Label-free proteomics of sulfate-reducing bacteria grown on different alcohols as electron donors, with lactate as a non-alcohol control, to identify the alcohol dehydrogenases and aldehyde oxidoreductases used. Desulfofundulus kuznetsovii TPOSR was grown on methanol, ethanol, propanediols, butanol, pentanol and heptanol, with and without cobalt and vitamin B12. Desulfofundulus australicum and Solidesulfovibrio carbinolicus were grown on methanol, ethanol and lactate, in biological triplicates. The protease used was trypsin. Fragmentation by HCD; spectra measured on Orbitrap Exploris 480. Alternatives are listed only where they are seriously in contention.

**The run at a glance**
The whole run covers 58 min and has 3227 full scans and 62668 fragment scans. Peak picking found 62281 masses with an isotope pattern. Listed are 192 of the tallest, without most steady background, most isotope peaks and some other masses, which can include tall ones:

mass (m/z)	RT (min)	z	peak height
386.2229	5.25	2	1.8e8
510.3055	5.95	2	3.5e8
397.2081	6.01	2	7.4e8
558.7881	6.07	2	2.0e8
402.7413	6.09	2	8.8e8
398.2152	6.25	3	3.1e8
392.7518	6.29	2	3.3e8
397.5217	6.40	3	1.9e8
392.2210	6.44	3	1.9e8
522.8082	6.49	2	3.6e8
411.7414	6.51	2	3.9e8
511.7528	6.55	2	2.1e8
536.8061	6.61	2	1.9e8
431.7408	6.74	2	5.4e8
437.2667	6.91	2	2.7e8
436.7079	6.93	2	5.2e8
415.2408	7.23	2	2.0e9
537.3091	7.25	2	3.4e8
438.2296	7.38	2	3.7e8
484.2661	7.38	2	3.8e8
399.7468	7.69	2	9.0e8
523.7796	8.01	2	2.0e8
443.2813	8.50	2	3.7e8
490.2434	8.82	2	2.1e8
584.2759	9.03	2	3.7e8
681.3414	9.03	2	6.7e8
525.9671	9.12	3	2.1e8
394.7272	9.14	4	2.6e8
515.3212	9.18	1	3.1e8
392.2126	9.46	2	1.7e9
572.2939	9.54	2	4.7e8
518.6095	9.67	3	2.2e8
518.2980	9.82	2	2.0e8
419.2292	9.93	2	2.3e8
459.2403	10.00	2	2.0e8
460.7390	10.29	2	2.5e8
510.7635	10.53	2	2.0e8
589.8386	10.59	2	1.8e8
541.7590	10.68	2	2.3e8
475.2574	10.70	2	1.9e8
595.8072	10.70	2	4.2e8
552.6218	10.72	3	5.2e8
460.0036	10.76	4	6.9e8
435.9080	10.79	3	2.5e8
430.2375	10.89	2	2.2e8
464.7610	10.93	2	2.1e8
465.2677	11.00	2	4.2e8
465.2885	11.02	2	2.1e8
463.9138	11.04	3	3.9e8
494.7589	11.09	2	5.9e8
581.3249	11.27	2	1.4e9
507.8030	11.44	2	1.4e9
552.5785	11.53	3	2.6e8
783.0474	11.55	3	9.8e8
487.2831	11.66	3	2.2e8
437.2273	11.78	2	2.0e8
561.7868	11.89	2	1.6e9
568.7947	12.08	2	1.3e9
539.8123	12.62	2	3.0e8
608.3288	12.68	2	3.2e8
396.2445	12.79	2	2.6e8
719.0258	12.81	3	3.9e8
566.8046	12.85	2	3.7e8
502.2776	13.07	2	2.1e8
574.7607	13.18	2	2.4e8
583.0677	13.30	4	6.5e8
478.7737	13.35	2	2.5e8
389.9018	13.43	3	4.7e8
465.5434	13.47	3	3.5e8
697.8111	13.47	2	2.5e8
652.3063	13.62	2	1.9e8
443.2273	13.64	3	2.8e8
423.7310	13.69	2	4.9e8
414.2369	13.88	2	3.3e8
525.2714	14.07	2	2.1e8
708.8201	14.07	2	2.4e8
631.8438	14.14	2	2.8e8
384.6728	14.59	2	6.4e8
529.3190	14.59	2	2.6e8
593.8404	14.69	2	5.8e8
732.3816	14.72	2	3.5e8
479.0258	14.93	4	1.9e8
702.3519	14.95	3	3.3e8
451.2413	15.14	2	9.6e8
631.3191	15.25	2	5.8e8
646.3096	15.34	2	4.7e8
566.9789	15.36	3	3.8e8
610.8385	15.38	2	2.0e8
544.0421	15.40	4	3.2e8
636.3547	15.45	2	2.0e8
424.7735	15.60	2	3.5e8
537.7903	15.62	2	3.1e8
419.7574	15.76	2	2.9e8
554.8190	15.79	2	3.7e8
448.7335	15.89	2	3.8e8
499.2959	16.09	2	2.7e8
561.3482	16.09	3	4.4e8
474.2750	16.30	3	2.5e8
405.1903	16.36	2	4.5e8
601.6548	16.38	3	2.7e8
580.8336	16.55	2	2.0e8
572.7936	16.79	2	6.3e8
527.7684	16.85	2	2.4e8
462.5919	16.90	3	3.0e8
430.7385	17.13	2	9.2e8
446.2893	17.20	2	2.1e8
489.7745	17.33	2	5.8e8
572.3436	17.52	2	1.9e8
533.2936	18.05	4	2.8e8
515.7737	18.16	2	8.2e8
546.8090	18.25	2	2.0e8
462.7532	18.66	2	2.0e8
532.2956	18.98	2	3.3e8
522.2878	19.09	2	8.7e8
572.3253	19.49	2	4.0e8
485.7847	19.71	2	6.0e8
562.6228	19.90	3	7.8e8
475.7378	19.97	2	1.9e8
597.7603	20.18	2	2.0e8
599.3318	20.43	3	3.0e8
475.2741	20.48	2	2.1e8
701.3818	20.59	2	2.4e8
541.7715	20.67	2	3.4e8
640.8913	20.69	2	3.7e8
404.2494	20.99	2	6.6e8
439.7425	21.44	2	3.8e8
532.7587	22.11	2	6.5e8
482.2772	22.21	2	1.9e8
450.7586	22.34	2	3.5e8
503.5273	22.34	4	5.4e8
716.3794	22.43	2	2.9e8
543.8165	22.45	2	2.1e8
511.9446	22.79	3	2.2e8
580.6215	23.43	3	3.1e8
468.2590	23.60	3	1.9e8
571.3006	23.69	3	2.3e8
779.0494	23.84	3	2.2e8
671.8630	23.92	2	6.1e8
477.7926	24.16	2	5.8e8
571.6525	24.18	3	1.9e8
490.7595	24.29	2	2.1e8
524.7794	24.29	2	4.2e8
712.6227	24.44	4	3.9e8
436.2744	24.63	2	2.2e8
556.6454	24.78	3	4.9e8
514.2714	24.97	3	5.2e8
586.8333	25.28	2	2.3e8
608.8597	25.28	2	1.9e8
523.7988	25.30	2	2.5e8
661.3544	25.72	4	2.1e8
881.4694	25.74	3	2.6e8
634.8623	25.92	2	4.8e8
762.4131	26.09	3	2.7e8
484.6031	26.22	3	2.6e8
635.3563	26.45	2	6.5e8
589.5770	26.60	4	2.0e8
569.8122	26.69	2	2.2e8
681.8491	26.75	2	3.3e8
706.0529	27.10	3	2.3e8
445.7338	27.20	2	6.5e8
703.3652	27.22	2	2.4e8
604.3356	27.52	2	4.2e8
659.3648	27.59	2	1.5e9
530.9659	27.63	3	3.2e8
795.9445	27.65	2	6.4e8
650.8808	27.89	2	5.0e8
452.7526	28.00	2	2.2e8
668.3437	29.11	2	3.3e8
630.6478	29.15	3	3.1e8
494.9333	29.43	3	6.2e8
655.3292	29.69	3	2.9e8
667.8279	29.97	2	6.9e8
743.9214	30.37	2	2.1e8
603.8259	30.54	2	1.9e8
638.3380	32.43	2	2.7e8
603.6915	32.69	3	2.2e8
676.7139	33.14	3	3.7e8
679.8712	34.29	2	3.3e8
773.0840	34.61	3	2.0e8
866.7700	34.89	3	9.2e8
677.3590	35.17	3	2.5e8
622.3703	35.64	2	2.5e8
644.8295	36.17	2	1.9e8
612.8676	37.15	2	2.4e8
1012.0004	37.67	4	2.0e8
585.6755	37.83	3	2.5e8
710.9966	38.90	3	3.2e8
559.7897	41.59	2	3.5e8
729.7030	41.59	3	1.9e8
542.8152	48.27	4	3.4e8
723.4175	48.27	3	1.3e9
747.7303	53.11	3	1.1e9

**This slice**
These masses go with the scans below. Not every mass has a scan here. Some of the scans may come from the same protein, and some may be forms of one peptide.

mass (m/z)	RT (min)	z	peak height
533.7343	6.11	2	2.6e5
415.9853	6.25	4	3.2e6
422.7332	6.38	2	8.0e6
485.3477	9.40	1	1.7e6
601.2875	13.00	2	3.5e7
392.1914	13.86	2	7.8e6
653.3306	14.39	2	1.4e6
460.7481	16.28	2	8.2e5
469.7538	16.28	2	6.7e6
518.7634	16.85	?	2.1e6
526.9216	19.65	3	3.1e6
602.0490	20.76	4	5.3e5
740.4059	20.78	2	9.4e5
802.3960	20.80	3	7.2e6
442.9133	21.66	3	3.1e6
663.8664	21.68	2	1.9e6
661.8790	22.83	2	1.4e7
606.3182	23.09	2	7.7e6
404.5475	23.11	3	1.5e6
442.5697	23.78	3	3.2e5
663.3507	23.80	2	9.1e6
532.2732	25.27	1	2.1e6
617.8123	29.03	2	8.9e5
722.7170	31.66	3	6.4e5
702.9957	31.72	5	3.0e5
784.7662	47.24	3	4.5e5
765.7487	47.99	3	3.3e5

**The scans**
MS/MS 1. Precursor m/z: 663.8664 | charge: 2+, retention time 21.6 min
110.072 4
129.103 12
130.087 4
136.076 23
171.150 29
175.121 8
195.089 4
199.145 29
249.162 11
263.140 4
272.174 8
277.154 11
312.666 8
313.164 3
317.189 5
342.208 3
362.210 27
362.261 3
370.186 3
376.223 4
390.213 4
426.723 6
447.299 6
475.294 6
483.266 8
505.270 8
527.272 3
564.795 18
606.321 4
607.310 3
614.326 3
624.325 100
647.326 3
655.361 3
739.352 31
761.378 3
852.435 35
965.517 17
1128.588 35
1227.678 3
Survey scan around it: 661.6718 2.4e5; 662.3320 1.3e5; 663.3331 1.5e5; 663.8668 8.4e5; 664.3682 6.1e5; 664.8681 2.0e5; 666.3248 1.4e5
Fragment assignments:
y1 +R: 175.121
y4 +GAS: 390.213
y5 +H: 527.272
y6 +P: 624.325
y6²⁺: 312.666
y7 +D: 739.352
y8 +L: 852.435
y8²⁺: 426.723
y9 +L: 965.517
y9²⁺: 483.266
y10 +Y: 1128.588
y10²⁺: 564.795
y11²⁺ +V: 614.326
b2 +VV: 199.145
b3 +Y: 362.210
b4 +L: 475.294
y6-H2O: 606.321
a2: 171.150
a4: 447.299
int(HG): 195.089
int(YL-CO): 249.162
int(VY): 263.140
int(YL): 277.154
int(VYL): 376.223
int(YLLD): 505.270
imm H: 110.072
imm Y: 136.076
Peptide call: VVYLLDPHGASR [secure]

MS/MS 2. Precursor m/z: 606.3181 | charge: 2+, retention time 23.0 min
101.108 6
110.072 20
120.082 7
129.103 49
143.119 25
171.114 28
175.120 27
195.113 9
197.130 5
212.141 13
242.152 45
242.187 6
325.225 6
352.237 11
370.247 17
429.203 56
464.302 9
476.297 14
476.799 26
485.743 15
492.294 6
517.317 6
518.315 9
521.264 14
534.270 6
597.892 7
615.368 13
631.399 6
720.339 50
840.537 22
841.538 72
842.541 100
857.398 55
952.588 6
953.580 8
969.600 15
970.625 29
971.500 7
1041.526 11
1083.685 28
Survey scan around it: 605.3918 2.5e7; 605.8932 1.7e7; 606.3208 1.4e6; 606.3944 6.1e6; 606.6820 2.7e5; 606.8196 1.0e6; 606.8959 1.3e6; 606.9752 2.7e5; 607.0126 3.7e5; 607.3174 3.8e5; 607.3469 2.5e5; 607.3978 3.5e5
Fragment assignments:
y1 +R: 175.120
y4 +LMD: 534.270
y6 +DA: 720.339
y7 +H: 857.398
y7²⁺: 429.203
y8²⁺ +L: 485.743
y9 +A: 1041.526
y9²⁺: 521.264
b2 +GL: 171.114
b3 +A: 242.152
b5 +LH: 492.294
a2: 143.119
a5: 464.302
imm H: 110.072
Peptide call: GLALHDALMDR [secure]

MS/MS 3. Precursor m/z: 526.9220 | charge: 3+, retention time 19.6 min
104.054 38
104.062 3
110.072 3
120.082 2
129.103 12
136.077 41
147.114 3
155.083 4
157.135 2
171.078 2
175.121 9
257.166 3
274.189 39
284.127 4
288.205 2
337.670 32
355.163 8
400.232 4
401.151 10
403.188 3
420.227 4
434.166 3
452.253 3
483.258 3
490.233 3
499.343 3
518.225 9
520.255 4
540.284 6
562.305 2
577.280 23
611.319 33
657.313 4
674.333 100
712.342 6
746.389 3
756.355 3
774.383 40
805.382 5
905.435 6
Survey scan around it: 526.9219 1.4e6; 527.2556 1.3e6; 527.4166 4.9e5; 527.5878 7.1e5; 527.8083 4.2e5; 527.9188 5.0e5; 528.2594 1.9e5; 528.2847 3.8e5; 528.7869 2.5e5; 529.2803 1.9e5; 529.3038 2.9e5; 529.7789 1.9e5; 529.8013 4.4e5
Fragment assignments:
y1 +R: 175.121
y2 +V: 274.189
y4 +MD: 520.255
y5 +G: 577.280
y6 +P: 674.333
y6²⁺: 337.670
y7 +M: 805.382
y7²⁺: 403.188
b3 +AGK: 257.166
b6 +PDA: 540.284
b7 +A: 611.319
b8 +Y: 774.383
b9 +M: 905.435
y6-NH3: 657.313
b3-H2O²⁺: 120.082
a8: 746.389
int(PG): 155.083
int(PDA): 284.127
int(PDAA): 355.163
int(PGMD): 401.151
int(PDAAY): 518.225
imm M: 104.054
imm Y: 136.077
Peptide call: AGKPDAAYMPGMDVR [secure]

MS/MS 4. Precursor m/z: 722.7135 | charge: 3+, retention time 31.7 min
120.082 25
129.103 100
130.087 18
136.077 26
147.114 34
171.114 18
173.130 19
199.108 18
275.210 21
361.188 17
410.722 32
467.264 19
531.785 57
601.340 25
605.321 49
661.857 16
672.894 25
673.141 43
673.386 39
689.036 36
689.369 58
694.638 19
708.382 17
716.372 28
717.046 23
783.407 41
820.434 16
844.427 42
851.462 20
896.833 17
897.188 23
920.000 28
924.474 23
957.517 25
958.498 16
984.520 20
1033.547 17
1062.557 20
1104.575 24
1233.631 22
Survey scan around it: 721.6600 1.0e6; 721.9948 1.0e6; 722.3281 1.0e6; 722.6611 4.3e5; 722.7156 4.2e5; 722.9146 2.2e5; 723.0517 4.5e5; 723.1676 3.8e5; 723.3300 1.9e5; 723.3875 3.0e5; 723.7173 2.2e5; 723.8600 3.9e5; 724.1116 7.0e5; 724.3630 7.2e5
Fragment assignments:
y1 +K: 147.114
y8: 957.517
y9 +F: 1104.575
y15²⁺: 920.000
b10: 1062.557
b10²⁺: 531.785
b11²⁺ +F: 605.321
b15²⁺: 820.434
y1-H2O: 129.103
y1-NH3: 130.087
b17-NH3²⁺: 958.498
parent-NH3³⁺: 717.046
imm F: 120.082
Peptide call: NGGVRFNLFGFTDTLRHSK [uncertain]

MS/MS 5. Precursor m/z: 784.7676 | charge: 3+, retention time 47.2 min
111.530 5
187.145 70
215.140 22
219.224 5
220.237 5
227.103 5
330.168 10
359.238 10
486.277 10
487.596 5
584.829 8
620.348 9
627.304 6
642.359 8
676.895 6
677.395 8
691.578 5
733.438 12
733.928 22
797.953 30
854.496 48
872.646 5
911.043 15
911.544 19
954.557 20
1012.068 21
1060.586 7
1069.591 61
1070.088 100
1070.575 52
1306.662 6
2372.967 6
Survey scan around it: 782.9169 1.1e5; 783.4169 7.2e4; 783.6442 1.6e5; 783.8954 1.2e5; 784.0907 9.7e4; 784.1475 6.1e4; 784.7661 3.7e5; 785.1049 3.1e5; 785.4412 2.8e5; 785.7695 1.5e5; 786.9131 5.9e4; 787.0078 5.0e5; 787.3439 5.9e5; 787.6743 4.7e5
Fragment assignments:
y3 +ALR: 359.238
y6 +PAD: 642.359
y11²⁺: 584.829
y12²⁺ +A: 620.348
y13²⁺ +L: 676.895
y14²⁺ +L: 733.438
y15²⁺ +E: 797.953
y16²⁺ +L: 854.496
y17²⁺ +L: 911.043
y18²⁺ +S: 954.557
y19²⁺ +D: 1012.068
y20²⁺ +D: 1069.591
b2 +TL: 215.140
b3 +D: 330.168
y20-H2O²⁺: 1060.586
b6-H2O: 627.304
a2: 187.145
int(EP): 227.103
y13²⁺+i: 677.395
y17²⁺+i: 911.544
y20²⁺+i: 1070.088
Peptide call: TLDDSLLELLAAGRIEPADALR [secure]

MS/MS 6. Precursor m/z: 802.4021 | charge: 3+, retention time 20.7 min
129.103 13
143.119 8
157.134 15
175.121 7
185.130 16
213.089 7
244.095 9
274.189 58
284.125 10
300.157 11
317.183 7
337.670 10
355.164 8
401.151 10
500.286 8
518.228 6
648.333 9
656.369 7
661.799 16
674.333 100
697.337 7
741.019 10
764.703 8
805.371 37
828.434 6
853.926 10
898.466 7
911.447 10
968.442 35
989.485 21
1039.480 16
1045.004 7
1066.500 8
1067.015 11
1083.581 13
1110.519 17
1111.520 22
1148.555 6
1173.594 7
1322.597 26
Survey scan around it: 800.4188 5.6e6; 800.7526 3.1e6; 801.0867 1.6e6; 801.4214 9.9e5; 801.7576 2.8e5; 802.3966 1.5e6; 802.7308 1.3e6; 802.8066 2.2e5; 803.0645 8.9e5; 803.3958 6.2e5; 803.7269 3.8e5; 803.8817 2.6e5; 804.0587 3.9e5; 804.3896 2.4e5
Against scan 3, the neutral mass is about 826.44 Da heavier. The peaks in common include scan 3's y1, y2, y6, y6²⁺ and y7.
Fragment assignments:
y1 +R: 175.121
y2 +V: 274.189
y6: 674.333
y6²⁺: 337.670
y7 +M: 805.371
y8 +Y: 968.442
y9 +A: 1039.480
y10 +A: 1110.519
y12 +PD: 1322.597
y12²⁺: 661.799
y16²⁺: 853.926
y17²⁺ +D: 911.447
y19²⁺ +GV: 989.485
y21³⁺ +DQ: 741.019
y22³⁺ +A: 764.703
b2 +LA: 185.130
b3 +D: 300.157
b9: 898.466
b11 +GK: 1083.581
b13²⁺ +PD: 648.333
b21²⁺: 1066.500
y20-NH3²⁺: 1045.004
a2: 157.134
int(PD): 213.089
int(DQ): 244.095
int(PDA): 284.125
int(PDAA): 355.164
int(PGMD): 401.151
int(PDAAY): 518.228
y10+i: 1111.520
Peptide call: LADQGVDKAGKPDAAYMPGMDVR [probable]

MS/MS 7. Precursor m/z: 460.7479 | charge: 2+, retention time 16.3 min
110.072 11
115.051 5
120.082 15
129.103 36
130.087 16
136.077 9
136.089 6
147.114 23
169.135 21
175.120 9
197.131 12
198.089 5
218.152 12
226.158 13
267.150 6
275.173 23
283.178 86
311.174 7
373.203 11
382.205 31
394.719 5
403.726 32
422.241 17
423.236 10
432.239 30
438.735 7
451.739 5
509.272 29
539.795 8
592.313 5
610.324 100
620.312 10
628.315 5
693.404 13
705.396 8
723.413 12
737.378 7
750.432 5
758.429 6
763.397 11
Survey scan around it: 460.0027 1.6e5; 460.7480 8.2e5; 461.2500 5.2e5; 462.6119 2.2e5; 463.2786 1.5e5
Fragment assignments:
y1 +K: 147.114
y2 +A: 218.152
y3 +G: 275.173
y4 +F: 422.241
y5 +S: 509.272
y6 +T: 610.324
y7 +L: 723.413
y8²⁺ +T(-h2o): 403.726
y9²⁺ +G: 432.239
b2 +GG: 115.051
b3 +T(-h2o): 198.089
b4 +L: 311.174
y1-H2O: 129.103
y1-NH3: 130.087
y6-H2O: 592.313
y7-H2O: 705.396
y8-H2O²⁺: 394.719
y9-H2O²⁺: 423.236
b7-H2O: 628.315
a4: 283.178
parent-H2O²⁺: 451.739
int(T(-h2o)L-CO): 169.135
int(T(-h2o)L): 197.131
imm F: 120.082
Peptide call: GGT(-h2o)LTSFGAK [probable]

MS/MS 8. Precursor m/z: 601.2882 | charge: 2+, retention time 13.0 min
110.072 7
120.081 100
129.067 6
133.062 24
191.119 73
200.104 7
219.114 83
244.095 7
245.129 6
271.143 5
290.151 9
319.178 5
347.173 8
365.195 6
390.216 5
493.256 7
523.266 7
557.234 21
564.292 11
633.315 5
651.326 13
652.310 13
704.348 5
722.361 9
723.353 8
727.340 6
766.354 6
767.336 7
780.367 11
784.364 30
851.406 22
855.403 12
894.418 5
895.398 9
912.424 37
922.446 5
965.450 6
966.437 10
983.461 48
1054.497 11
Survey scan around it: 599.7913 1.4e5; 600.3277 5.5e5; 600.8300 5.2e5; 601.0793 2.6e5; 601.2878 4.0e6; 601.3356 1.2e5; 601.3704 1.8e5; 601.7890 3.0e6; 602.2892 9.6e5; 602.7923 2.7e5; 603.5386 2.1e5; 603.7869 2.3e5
Fragment assignments:
y1 +N: 133.062
y5: 557.234
y7 +GL: 727.340
y8 +G: 784.364
y9 +A: 855.403
y10 +G: 912.424
y11 +A: 983.461
y12 +A: 1054.497
b2 +FA: 219.114
b3 +A: 290.151
b4 +G: 347.173
y2-H2O: 244.095
y6-H2O: 652.310
y8-H2O: 766.354
y8-NH3: 767.336
y10-H2O: 894.418
y10-NH3: 895.398
y11-H2O: 965.450
y11-NH3: 966.437
a2: 191.119
a4: 319.178
int(AG): 129.067
int(AAG): 200.104
int(AAGA): 271.143
int(GGLH): 365.195
imm H: 110.072
imm F: 120.081
Peptide call: FAAGAGGLHSAEN [secure]

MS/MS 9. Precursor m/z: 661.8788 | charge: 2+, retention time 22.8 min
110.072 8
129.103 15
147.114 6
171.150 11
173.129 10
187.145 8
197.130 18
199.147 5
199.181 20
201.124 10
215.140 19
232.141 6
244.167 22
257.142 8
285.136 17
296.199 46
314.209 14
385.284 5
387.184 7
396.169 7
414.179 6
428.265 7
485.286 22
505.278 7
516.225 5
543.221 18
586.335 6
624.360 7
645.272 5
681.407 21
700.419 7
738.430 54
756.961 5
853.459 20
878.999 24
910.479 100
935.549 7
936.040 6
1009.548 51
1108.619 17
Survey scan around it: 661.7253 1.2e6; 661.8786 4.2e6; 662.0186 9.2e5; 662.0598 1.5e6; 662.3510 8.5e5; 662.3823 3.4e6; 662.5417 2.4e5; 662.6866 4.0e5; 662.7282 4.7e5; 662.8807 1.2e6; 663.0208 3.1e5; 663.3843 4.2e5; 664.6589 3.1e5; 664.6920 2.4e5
Fragment assignments:
y2 +GR: 232.141
y4 +PV: 428.265
y5 +G: 485.286
y7 +PV: 681.407
y8 +G: 738.430
y9 +D: 853.459
y10 +G: 910.479
y11 +V: 1009.548
y11²⁺: 505.278
y12 +V: 1108.619
b2 +LT: 215.140
b3 +V: 314.209
b2-H2O: 197.130
b3-H2O: 296.199
a2: 187.145
int(VV-CO): 171.150
int(TV-CO): 173.129
int(VV): 199.147
int(TV): 201.124
Peptide call: LTVVGDGPVGPVGR [secure]

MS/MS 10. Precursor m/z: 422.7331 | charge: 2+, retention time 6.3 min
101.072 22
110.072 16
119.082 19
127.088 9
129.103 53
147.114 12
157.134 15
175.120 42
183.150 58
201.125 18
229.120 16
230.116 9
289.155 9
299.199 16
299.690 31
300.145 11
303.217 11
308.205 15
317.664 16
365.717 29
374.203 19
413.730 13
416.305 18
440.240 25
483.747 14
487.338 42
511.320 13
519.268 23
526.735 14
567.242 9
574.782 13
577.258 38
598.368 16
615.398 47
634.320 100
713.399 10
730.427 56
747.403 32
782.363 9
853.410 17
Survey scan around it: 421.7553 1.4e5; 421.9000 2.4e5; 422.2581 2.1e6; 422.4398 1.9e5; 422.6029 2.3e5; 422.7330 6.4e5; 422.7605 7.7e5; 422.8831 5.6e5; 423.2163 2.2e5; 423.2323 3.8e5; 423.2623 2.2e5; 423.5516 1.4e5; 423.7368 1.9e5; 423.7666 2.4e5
Fragment assignments:
y1 +R: 175.120
y3 +HQ: 440.240
y4²⁺ +H: 289.155
y5 +G: 634.320
y5²⁺: 317.664
y6 +I: 747.403
y6²⁺: 374.203
a2: 183.150
parent-H2O²⁺: 413.730
imm Q: 101.072
imm H: 110.072
Peptide call: PIGHHQR [secure]

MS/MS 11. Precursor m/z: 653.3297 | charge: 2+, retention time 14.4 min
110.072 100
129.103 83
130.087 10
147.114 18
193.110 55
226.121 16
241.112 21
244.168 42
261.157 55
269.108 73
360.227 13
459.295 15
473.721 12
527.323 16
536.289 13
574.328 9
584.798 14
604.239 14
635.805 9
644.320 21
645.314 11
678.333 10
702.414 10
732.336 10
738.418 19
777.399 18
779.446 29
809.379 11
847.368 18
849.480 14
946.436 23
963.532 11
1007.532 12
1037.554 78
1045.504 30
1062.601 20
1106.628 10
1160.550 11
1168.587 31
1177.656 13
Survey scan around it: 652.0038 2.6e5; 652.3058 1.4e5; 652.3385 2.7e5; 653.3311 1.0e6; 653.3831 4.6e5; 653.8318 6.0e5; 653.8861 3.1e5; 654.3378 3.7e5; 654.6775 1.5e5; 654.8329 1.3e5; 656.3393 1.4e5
Fragment assignments:
y1 +K: 147.114
y2 +N: 261.157
y3 +V: 360.227
y4 +V: 459.295
y5 +D: 574.328
y6 +K: 702.414
y7 +F: 849.480
y9 +GM: 1037.554
y10 +M: 1168.587
y10²⁺: 584.798
b2 +HM: 269.108
b5 +GMF: 604.239
b6 +K: 732.336
b7 +D: 847.368
b8 +V: 946.436
b8²⁺: 473.721
b9 +V: 1045.504
y1-H2O: 129.103
y1-NH3: 130.087
a2: 241.112
parent-H2O²⁺: 644.320
imm H: 110.072
Peptide call: HMGMFKDVVNK [secure]
Another precursor seems to contribute: KAVEVPNPQVPK/2 at m/z 653.38, with y2 244.168, b5 527.323, b7 738.418, y7 779.446, b9 963.532, b10 1062.601, y10 1106.628

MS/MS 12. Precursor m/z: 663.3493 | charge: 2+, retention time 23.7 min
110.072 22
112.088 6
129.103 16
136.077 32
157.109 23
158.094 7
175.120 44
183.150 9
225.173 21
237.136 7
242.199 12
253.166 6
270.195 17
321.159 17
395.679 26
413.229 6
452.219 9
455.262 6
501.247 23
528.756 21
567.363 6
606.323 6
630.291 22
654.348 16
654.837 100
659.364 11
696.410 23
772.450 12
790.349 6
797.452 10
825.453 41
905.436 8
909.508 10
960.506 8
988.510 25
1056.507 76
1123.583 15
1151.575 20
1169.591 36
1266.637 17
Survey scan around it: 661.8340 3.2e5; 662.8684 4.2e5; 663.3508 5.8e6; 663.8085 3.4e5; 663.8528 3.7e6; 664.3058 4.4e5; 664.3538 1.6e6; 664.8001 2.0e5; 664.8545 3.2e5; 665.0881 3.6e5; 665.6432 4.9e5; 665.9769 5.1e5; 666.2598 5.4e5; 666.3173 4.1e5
Fragment assignments:
y1 +R: 175.120
y3 +YY: 501.247
y4 +E: 630.291
y8: 1056.507
y8²⁺: 528.756
y9 +I: 1169.591
b2 +RI: 270.195
b5 +PSI: 567.363
b6 +E: 696.410
b7 +E: 825.453
b7²⁺: 413.229
b8 +Y: 988.510
b9 +Y: 1151.575
y1-H2O: 157.109
y1-NH3: 158.094
y2-NH3: 321.159
b2-NH3: 253.166
a2: 242.199
a7: 797.452
a9: 1123.583
parent-H2O²⁺: 654.348
parent-NH3²⁺: 654.837
imm R-NH3: 112.088
imm Y: 136.077
Peptide call: RIPSIEEYYR [secure]

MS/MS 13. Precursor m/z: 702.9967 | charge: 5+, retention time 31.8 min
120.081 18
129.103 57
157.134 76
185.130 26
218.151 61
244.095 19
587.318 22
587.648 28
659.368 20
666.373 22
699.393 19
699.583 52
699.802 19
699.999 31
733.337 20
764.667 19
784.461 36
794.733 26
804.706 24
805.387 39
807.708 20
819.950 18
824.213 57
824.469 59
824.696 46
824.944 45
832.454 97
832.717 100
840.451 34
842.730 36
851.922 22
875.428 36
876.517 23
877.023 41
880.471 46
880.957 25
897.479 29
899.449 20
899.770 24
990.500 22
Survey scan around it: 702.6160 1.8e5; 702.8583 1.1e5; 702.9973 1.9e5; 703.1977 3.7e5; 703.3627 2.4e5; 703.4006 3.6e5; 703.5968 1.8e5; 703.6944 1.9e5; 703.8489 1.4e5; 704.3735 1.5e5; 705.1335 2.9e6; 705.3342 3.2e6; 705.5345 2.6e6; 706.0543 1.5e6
Fragment assignments: no assignments
Peptide call: no confident match

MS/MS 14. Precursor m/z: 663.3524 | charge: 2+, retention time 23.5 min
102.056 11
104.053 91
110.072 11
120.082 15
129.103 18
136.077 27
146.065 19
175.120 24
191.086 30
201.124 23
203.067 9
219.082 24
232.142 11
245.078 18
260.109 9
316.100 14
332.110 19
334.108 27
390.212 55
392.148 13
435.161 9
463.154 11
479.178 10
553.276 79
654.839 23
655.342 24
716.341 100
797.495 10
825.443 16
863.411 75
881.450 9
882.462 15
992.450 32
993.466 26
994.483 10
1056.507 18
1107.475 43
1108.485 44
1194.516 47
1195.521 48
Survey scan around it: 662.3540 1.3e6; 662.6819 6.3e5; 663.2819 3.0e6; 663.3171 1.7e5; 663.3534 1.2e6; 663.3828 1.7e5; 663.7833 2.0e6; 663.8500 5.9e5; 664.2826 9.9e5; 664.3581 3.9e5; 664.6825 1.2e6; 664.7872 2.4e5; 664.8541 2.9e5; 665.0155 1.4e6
The same precursor as scan 12 and at about the same time. The peaks in common include that scan's b7, y1 and y8.
Fragment assignments:
y1 +R: 175.120
y8: 1056.507
b7: 825.443
parent-NH3²⁺: 654.839
imm E: 102.056
imm Y: 136.077
parent-NH3²⁺+i: 655.342
Peptide call: RIPSIEEYYR [probable]
Another precursor seems to contribute: MSDEFYYGTGR/2 at m/z 663.28, with b2 219.082, y2 232.142, b3 334.108, y4 390.212, y5 553.276, y6 716.341, y7 863.411, y8 992.450, y9 1107.475

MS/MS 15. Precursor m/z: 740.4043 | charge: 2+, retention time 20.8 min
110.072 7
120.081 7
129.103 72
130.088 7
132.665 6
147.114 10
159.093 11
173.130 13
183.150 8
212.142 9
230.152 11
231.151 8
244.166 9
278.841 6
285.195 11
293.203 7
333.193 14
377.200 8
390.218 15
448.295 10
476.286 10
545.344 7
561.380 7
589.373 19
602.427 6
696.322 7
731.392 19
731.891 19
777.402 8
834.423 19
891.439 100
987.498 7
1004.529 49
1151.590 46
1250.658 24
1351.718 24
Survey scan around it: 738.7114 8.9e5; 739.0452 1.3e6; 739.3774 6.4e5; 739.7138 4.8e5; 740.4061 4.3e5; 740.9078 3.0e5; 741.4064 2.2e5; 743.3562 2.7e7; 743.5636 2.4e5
Fragment assignments:
y1 +K: 147.114
y2 +W: 333.193
y3 +G: 390.218
y7: 777.402
y8 +G: 834.423
y9 +G: 891.439
y10 +L: 1004.529
y11 +F: 1151.590
y12 +V: 1250.658
y13 +T: 1351.718
b2 +KT: 230.152
b4 +VF: 476.286
b5 +L: 589.373
y1-H2O: 129.103
y1-NH3: 130.088
y10-NH3: 987.498
b2-H2O: 212.142
a4: 448.295
a5: 561.380
parent-H2O²⁺: 731.392
parent-NH3²⁺: 731.891
imm F: 120.081
imm W: 159.093
Peptide call: KTVFLGGSQTAGWK [secure]

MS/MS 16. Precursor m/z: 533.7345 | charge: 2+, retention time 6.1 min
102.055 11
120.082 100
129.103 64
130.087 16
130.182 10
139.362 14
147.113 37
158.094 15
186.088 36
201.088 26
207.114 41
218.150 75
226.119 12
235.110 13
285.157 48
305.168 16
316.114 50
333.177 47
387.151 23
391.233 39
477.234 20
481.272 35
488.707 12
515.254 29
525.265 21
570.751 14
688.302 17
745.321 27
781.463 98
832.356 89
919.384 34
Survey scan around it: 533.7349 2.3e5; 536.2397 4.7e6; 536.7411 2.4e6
Fragment assignments: no assignments
Peptide call: unknown

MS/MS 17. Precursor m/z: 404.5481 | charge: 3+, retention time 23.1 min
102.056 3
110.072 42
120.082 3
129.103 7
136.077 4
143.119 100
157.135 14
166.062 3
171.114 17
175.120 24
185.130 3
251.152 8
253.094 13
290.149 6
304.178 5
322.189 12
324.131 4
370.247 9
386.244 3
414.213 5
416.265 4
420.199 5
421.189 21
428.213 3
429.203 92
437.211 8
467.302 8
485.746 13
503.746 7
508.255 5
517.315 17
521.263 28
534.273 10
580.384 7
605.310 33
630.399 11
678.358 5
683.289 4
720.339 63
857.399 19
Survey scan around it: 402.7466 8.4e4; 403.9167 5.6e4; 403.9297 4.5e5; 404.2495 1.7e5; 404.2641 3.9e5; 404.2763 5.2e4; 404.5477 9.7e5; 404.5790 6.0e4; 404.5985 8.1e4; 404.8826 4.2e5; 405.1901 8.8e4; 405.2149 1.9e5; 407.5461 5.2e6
Same neutral mass as scan 2, at another charge and at about the same time. The peaks in common include scan 2's b2, y1, y4, y6, y7, y7²⁺, y8²⁺ and y9²⁺.
Fragment assignments:
y1 +R: 175.120
y2 +D: 290.149
y3 +M: 421.189
y4 +L: 534.273
y5 +A: 605.310
y6 +D: 720.339
y7 +H: 857.399
y7²⁺: 429.203
y8²⁺ +L: 485.746
y9²⁺ +A: 521.263
b2 +GL: 171.114
b7: 678.358
y7-H2O²⁺: 420.199
a2: 143.119
int(LA-CO): 157.135
int(LA): 185.130
int(LH): 251.152
int(HD): 253.094
int(ALH): 322.189
int(HDA): 324.131
imm H: 110.072
Peptide call: GLALHDALMDR [secure]
Another precursor seems to contribute: KLQPLLTQLR/3 at m/z 403.93, with b3 370.247, y3 416.265, b4 467.302, y4 517.315, b5 580.384, y5 630.399

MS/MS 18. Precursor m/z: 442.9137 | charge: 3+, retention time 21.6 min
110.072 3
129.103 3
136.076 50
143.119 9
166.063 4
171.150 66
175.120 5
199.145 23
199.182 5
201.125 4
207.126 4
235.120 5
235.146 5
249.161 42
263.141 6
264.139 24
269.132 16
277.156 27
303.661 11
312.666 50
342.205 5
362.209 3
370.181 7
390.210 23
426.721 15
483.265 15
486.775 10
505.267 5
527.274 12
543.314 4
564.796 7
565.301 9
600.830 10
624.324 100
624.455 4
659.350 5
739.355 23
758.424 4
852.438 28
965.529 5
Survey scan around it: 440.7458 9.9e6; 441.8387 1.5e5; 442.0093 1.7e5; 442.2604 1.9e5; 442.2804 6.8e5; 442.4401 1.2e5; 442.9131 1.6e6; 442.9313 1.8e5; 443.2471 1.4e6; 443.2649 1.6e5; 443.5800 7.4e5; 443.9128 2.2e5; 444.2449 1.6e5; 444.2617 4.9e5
Same neutral mass as scan 1, at another charge and at about the same time. Recurring here: that scan's y6, y6²⁺, y7, y8, y8²⁺, y9, y9²⁺ and y10²⁺.
Fragment assignments:
y1 +R: 175.120
y4 +GAS: 390.210
y5 +H: 527.274
y5²⁺: 264.139
y6 +P: 624.324
y6²⁺: 312.666
y7 +D: 739.355
y7²⁺: 370.181
y8 +L: 852.438
y8²⁺: 426.721
y9 +L: 965.529
y9²⁺: 483.265
y10²⁺ +Y: 564.796
b2 +VV: 199.145
b3 +Y: 362.209
y6-H2O²⁺: 303.661
a2: 171.150
int(PH-CO): 207.126
int(PH): 235.120
int(VY-CO): 235.146
int(YL-CO): 249.161
int(VY): 263.141
int(YL): 277.156
int(LLD): 342.205
int(YLLD): 505.267
imm H: 110.072
imm Y: 136.076
y10²⁺+i: 565.301
Peptide call: VVYLLDPHGASR [secure]

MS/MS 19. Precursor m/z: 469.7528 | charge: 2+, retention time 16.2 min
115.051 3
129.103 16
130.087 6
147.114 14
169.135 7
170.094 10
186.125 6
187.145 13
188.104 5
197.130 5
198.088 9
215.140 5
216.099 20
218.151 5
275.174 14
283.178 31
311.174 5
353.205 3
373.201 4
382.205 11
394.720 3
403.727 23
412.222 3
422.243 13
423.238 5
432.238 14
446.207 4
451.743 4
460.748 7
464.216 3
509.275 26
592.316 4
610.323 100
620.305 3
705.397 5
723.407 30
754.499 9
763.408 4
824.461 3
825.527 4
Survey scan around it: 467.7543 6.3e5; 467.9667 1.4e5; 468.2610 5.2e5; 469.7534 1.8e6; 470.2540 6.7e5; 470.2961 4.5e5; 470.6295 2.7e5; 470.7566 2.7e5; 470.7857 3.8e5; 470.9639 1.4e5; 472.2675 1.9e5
Relative to scan 7, the neutral mass is about 18.01 Da heavier. Shared peaks include scan 7's b2, y1, y2, y3, y4, y5, y6 and y7. Moved by the same mass: that scan's b3 to 216.099.
Fragment assignments:
y1 +K: 147.114
y2 +A: 218.151
y3 +G: 275.174
y4 +F: 422.243
y5 +S: 509.275
y6 +T: 610.323
y7 +L: 723.407
y8 +T: 824.461
b2 +GG: 115.051
b3 +T: 216.099
y1-H2O: 129.103
y1-NH3: 130.087
y6-H2O: 592.316
y7-H2O: 705.397
y7-H2O²⁺: 353.205
y8-H2O²⁺: 403.727
y9-H2O²⁺: 432.238
b3-H2O: 198.088
b4-H2O: 311.174
b5-H2O: 412.222
a3: 188.104
parent-H2O²⁺: 460.748
int(TL-CO): 187.145
int(TL-H2O): 197.130
int(TL): 215.140
Peptide call: GGTLTSFGAK [secure]

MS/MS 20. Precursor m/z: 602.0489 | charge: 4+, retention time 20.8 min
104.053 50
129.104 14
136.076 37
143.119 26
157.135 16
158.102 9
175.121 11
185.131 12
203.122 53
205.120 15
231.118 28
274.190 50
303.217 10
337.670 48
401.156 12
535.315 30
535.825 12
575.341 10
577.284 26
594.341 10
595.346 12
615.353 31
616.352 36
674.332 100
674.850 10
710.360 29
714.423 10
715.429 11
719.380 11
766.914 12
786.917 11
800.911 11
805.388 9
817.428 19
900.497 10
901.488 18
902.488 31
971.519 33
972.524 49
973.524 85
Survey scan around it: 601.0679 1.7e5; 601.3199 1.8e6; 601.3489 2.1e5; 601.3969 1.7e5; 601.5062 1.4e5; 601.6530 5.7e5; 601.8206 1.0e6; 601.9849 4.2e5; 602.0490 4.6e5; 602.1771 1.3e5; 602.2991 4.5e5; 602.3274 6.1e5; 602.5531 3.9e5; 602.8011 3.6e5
Same neutral mass as scan 6, in a different charge state and at about the same time. The peaks in common include that scan's b2, y1, y2, y6, y6²⁺ and y7.
Fragment assignments:
y1 +R: 175.121
y2 +V: 274.190
y5 +GMD: 577.284
y6 +P: 674.332
y6²⁺: 337.670
y7 +M: 805.388
b2 +LA: 185.131
b15²⁺: 719.380
b16²⁺ +Y: 800.911
b14-H2O²⁺: 674.850
a2: 157.135
int(PGMD): 401.156
imm M: 104.053
imm Y: 136.076
Peptide call: LADQGVDKAGKPDAAYMPGMDVR [probable]

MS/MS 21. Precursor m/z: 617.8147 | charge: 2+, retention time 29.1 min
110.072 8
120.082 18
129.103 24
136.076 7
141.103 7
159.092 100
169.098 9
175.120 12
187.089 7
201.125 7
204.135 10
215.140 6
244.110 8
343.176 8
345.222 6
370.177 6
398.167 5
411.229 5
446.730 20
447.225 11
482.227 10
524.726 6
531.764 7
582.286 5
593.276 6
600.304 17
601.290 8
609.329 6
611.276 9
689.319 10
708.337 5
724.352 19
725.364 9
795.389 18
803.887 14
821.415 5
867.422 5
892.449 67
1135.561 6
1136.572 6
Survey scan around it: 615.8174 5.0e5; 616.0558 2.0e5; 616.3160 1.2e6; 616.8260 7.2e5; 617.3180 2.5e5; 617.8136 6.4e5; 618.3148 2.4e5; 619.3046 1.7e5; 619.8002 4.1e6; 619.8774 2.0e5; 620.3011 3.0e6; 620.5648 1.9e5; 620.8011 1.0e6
Fragment assignments:
y2 +GK: 204.135
y4 +YD: 482.227
y5 +E: 611.276
y6 +I: 724.352
y7 +A: 795.389
y8 +P: 892.449
y8²⁺: 446.730
y10 +GW: 1135.561
b3 +VGW: 343.176
a2: 129.103
int(PA-CO): 141.103
int(PA): 169.098
int(GW): 244.110
int(PAIE): 411.229
int(PAIEYD): 689.319
imm Y: 136.076
imm W: 159.092
y10+i: 1136.572
Peptide call: VGWPAIEYDGK [secure]

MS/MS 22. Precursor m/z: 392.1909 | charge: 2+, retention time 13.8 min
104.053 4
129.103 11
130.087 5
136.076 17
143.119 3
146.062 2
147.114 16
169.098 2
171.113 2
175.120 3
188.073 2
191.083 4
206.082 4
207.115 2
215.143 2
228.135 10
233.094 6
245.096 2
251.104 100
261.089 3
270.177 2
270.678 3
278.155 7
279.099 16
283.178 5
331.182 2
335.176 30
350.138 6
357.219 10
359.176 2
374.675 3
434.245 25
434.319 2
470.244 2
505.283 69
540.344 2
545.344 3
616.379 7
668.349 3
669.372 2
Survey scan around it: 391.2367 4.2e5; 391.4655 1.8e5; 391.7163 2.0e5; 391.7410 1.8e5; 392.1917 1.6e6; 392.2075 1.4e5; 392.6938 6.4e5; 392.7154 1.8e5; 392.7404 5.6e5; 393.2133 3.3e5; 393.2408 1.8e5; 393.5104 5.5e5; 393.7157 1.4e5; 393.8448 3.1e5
Fragment assignments:
y1 +K: 147.114
y2 +M: 278.155
y3 +G: 335.176
y4 +V: 434.245
y5 +A: 505.283
y6 +Y: 668.349
b2 +DY: 279.099
b3 +A: 350.138
y1-H2O: 129.103
y1-NH3: 130.087
b2-H2O: 261.089
a2: 251.104
int(AV-CO): 143.119
int(AV): 171.113
int(AVG): 228.135
int(AVGM): 359.176
imm M: 104.053
imm Y: 136.076
Peptide call: DYAVGMK [secure]

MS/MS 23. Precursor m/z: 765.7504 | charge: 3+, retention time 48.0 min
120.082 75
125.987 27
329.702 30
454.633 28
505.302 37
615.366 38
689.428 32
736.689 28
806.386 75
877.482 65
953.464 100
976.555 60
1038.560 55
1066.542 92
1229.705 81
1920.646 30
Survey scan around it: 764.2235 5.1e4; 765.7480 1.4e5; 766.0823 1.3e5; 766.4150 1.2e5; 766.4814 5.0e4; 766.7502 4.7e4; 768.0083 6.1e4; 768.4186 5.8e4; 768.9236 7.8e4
Fragment assignments:
y5: 505.302
y7 +AI: 689.428
y9 +GM: 877.482
y10 +V: 976.555
y13 +PGV: 1229.705
y13²⁺: 615.366
b8: 806.386
b9 +F: 953.464
b10 +I: 1066.542
imm F: 120.082
Peptide call: SREAFASGFIPGVVGMAISGLTK [probable]

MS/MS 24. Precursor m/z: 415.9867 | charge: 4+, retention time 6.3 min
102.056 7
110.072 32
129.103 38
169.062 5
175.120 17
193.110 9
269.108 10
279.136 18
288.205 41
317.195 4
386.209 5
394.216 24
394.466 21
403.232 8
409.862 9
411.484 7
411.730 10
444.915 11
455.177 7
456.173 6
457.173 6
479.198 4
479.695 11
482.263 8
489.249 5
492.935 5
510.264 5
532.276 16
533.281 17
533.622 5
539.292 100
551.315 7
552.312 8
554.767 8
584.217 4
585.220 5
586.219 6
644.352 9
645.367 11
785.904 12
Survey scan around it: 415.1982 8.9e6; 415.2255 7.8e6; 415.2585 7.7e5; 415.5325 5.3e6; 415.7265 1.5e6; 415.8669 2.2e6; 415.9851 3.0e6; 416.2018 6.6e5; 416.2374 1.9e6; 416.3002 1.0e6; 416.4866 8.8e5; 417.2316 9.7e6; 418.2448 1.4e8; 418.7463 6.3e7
Fragment assignments: no assignments
Peptide call: unassigned

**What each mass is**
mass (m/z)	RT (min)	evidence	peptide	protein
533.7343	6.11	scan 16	unknown	-
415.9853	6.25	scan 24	unknown	-
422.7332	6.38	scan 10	PIGHHQR	Electron transfer flavoprotein-ubiquinone oxidoreductase (A0A4P6HHS5)
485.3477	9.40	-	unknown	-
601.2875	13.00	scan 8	FAAGAGGLHSAEN	Electron transfer flavoprotein-ubiquinone oxidoreductase (A0A4P6HHS5)
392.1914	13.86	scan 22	DYAVGMK	Electron transfer flavoprotein-ubiquinone oxidoreductase (A0A4P6HHS5)
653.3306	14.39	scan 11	HMGMFKDVVNK	Lysophospholipase (A0A4P6HQB4)
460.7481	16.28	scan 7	GGT(-h2o)LTSFGAK	Electron transfer flavoprotein-ubiquinone oxidoreductase (A0A4P6HHS5)
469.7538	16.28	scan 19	GGTLTSFGAK	Electron transfer flavoprotein-ubiquinone oxidoreductase (A0A4P6HHS5)
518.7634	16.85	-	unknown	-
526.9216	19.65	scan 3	AGKPDAAYMPGMDVR	Electron transfer flavoprotein-ubiquinone oxidoreductase (A0A4P6HHS5)
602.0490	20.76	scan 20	LADQGVDKAGKPDAAYMPGMDVR	Electron transfer flavoprotein-ubiquinone oxidoreductase (A0A4P6HHS5)
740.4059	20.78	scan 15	KTVFLGGSQTAGWK	Lysophospholipase (A0A4P6HQB4)
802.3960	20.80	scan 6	LADQGVDKAGKPDAAYMPGMDVR	Electron transfer flavoprotein-ubiquinone oxidoreductase (A0A4P6HHS5)
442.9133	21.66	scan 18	VVYLLDPHGASR	Electron transfer flavoprotein-ubiquinone oxidoreductase (A0A4P6HHS5)
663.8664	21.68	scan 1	VVYLLDPHGASR	Electron transfer flavoprotein-ubiquinone oxidoreductase (A0A4P6HHS5)
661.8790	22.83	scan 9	LTVVGDGPVGPVGR	Electron transfer flavoprotein-ubiquinone oxidoreductase (A0A4P6HHS5)
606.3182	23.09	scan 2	GLALHDALMDR	Electron transfer flavoprotein-ubiquinone oxidoreductase (A0A4P6HHS5)
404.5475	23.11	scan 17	GLALHDALMDR	Electron transfer flavoprotein-ubiquinone oxidoreductase (A0A4P6HHS5)
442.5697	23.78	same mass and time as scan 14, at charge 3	RIPSIEEYYR	Electron transfer flavoprotein-ubiquinone oxidoreductase (A0A4P6HHS5)
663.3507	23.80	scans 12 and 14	RIPSIEEYYR	Electron transfer flavoprotein-ubiquinone oxidoreductase (A0A4P6HHS5)
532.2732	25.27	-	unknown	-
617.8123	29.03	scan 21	VGWPAIEYDGK	Electron transfer flavoprotein-ubiquinone oxidoreductase (A0A4P6HHS5)
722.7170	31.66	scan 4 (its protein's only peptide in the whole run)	NGGVRFNLFGFTDTLRHSK (uncertain)	Uncharacterized protein (A0A1M4YAK0), if the peptide is right (rests on one peptide)
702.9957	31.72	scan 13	unknown	-
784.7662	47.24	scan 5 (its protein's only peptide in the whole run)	TLDDSLLELLAAGRIEPADALR	Type IV pili twitching motility protein PilT (A0A4P6HNN8) (rests on one peptide)
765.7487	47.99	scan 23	SREAFASGFIPGVVGMAISGLTK	Electron transfer flavoprotein-ubiquinone oxidoreductase (A0A4P6HHS5)

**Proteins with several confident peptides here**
- Scans 1, 2, 3, 6, 7, 8, 9, 10, 12, 14, 17, 18, 19, 20, 21, 22 and 23: 12 peptides of Electron transfer flavoprotein-ubiquinone oxidoreductase (C3Y92_01770, A0A4P6HHS5, Solidesulfovibrio carbinolicus). These scans cover residues 98-109, 197-219, 222-235, 244-257, 332-341, 429-451, 466-475, 494-515 and 606-618 of its 618 residues.
- Scans 11 and 15: 2 peptides of Lysophospholipase (C3Y92_17305, A0A4P6HQB4, Solidesulfovibrio carbinolicus). These scans cover residues 25-49 of its 213 residues.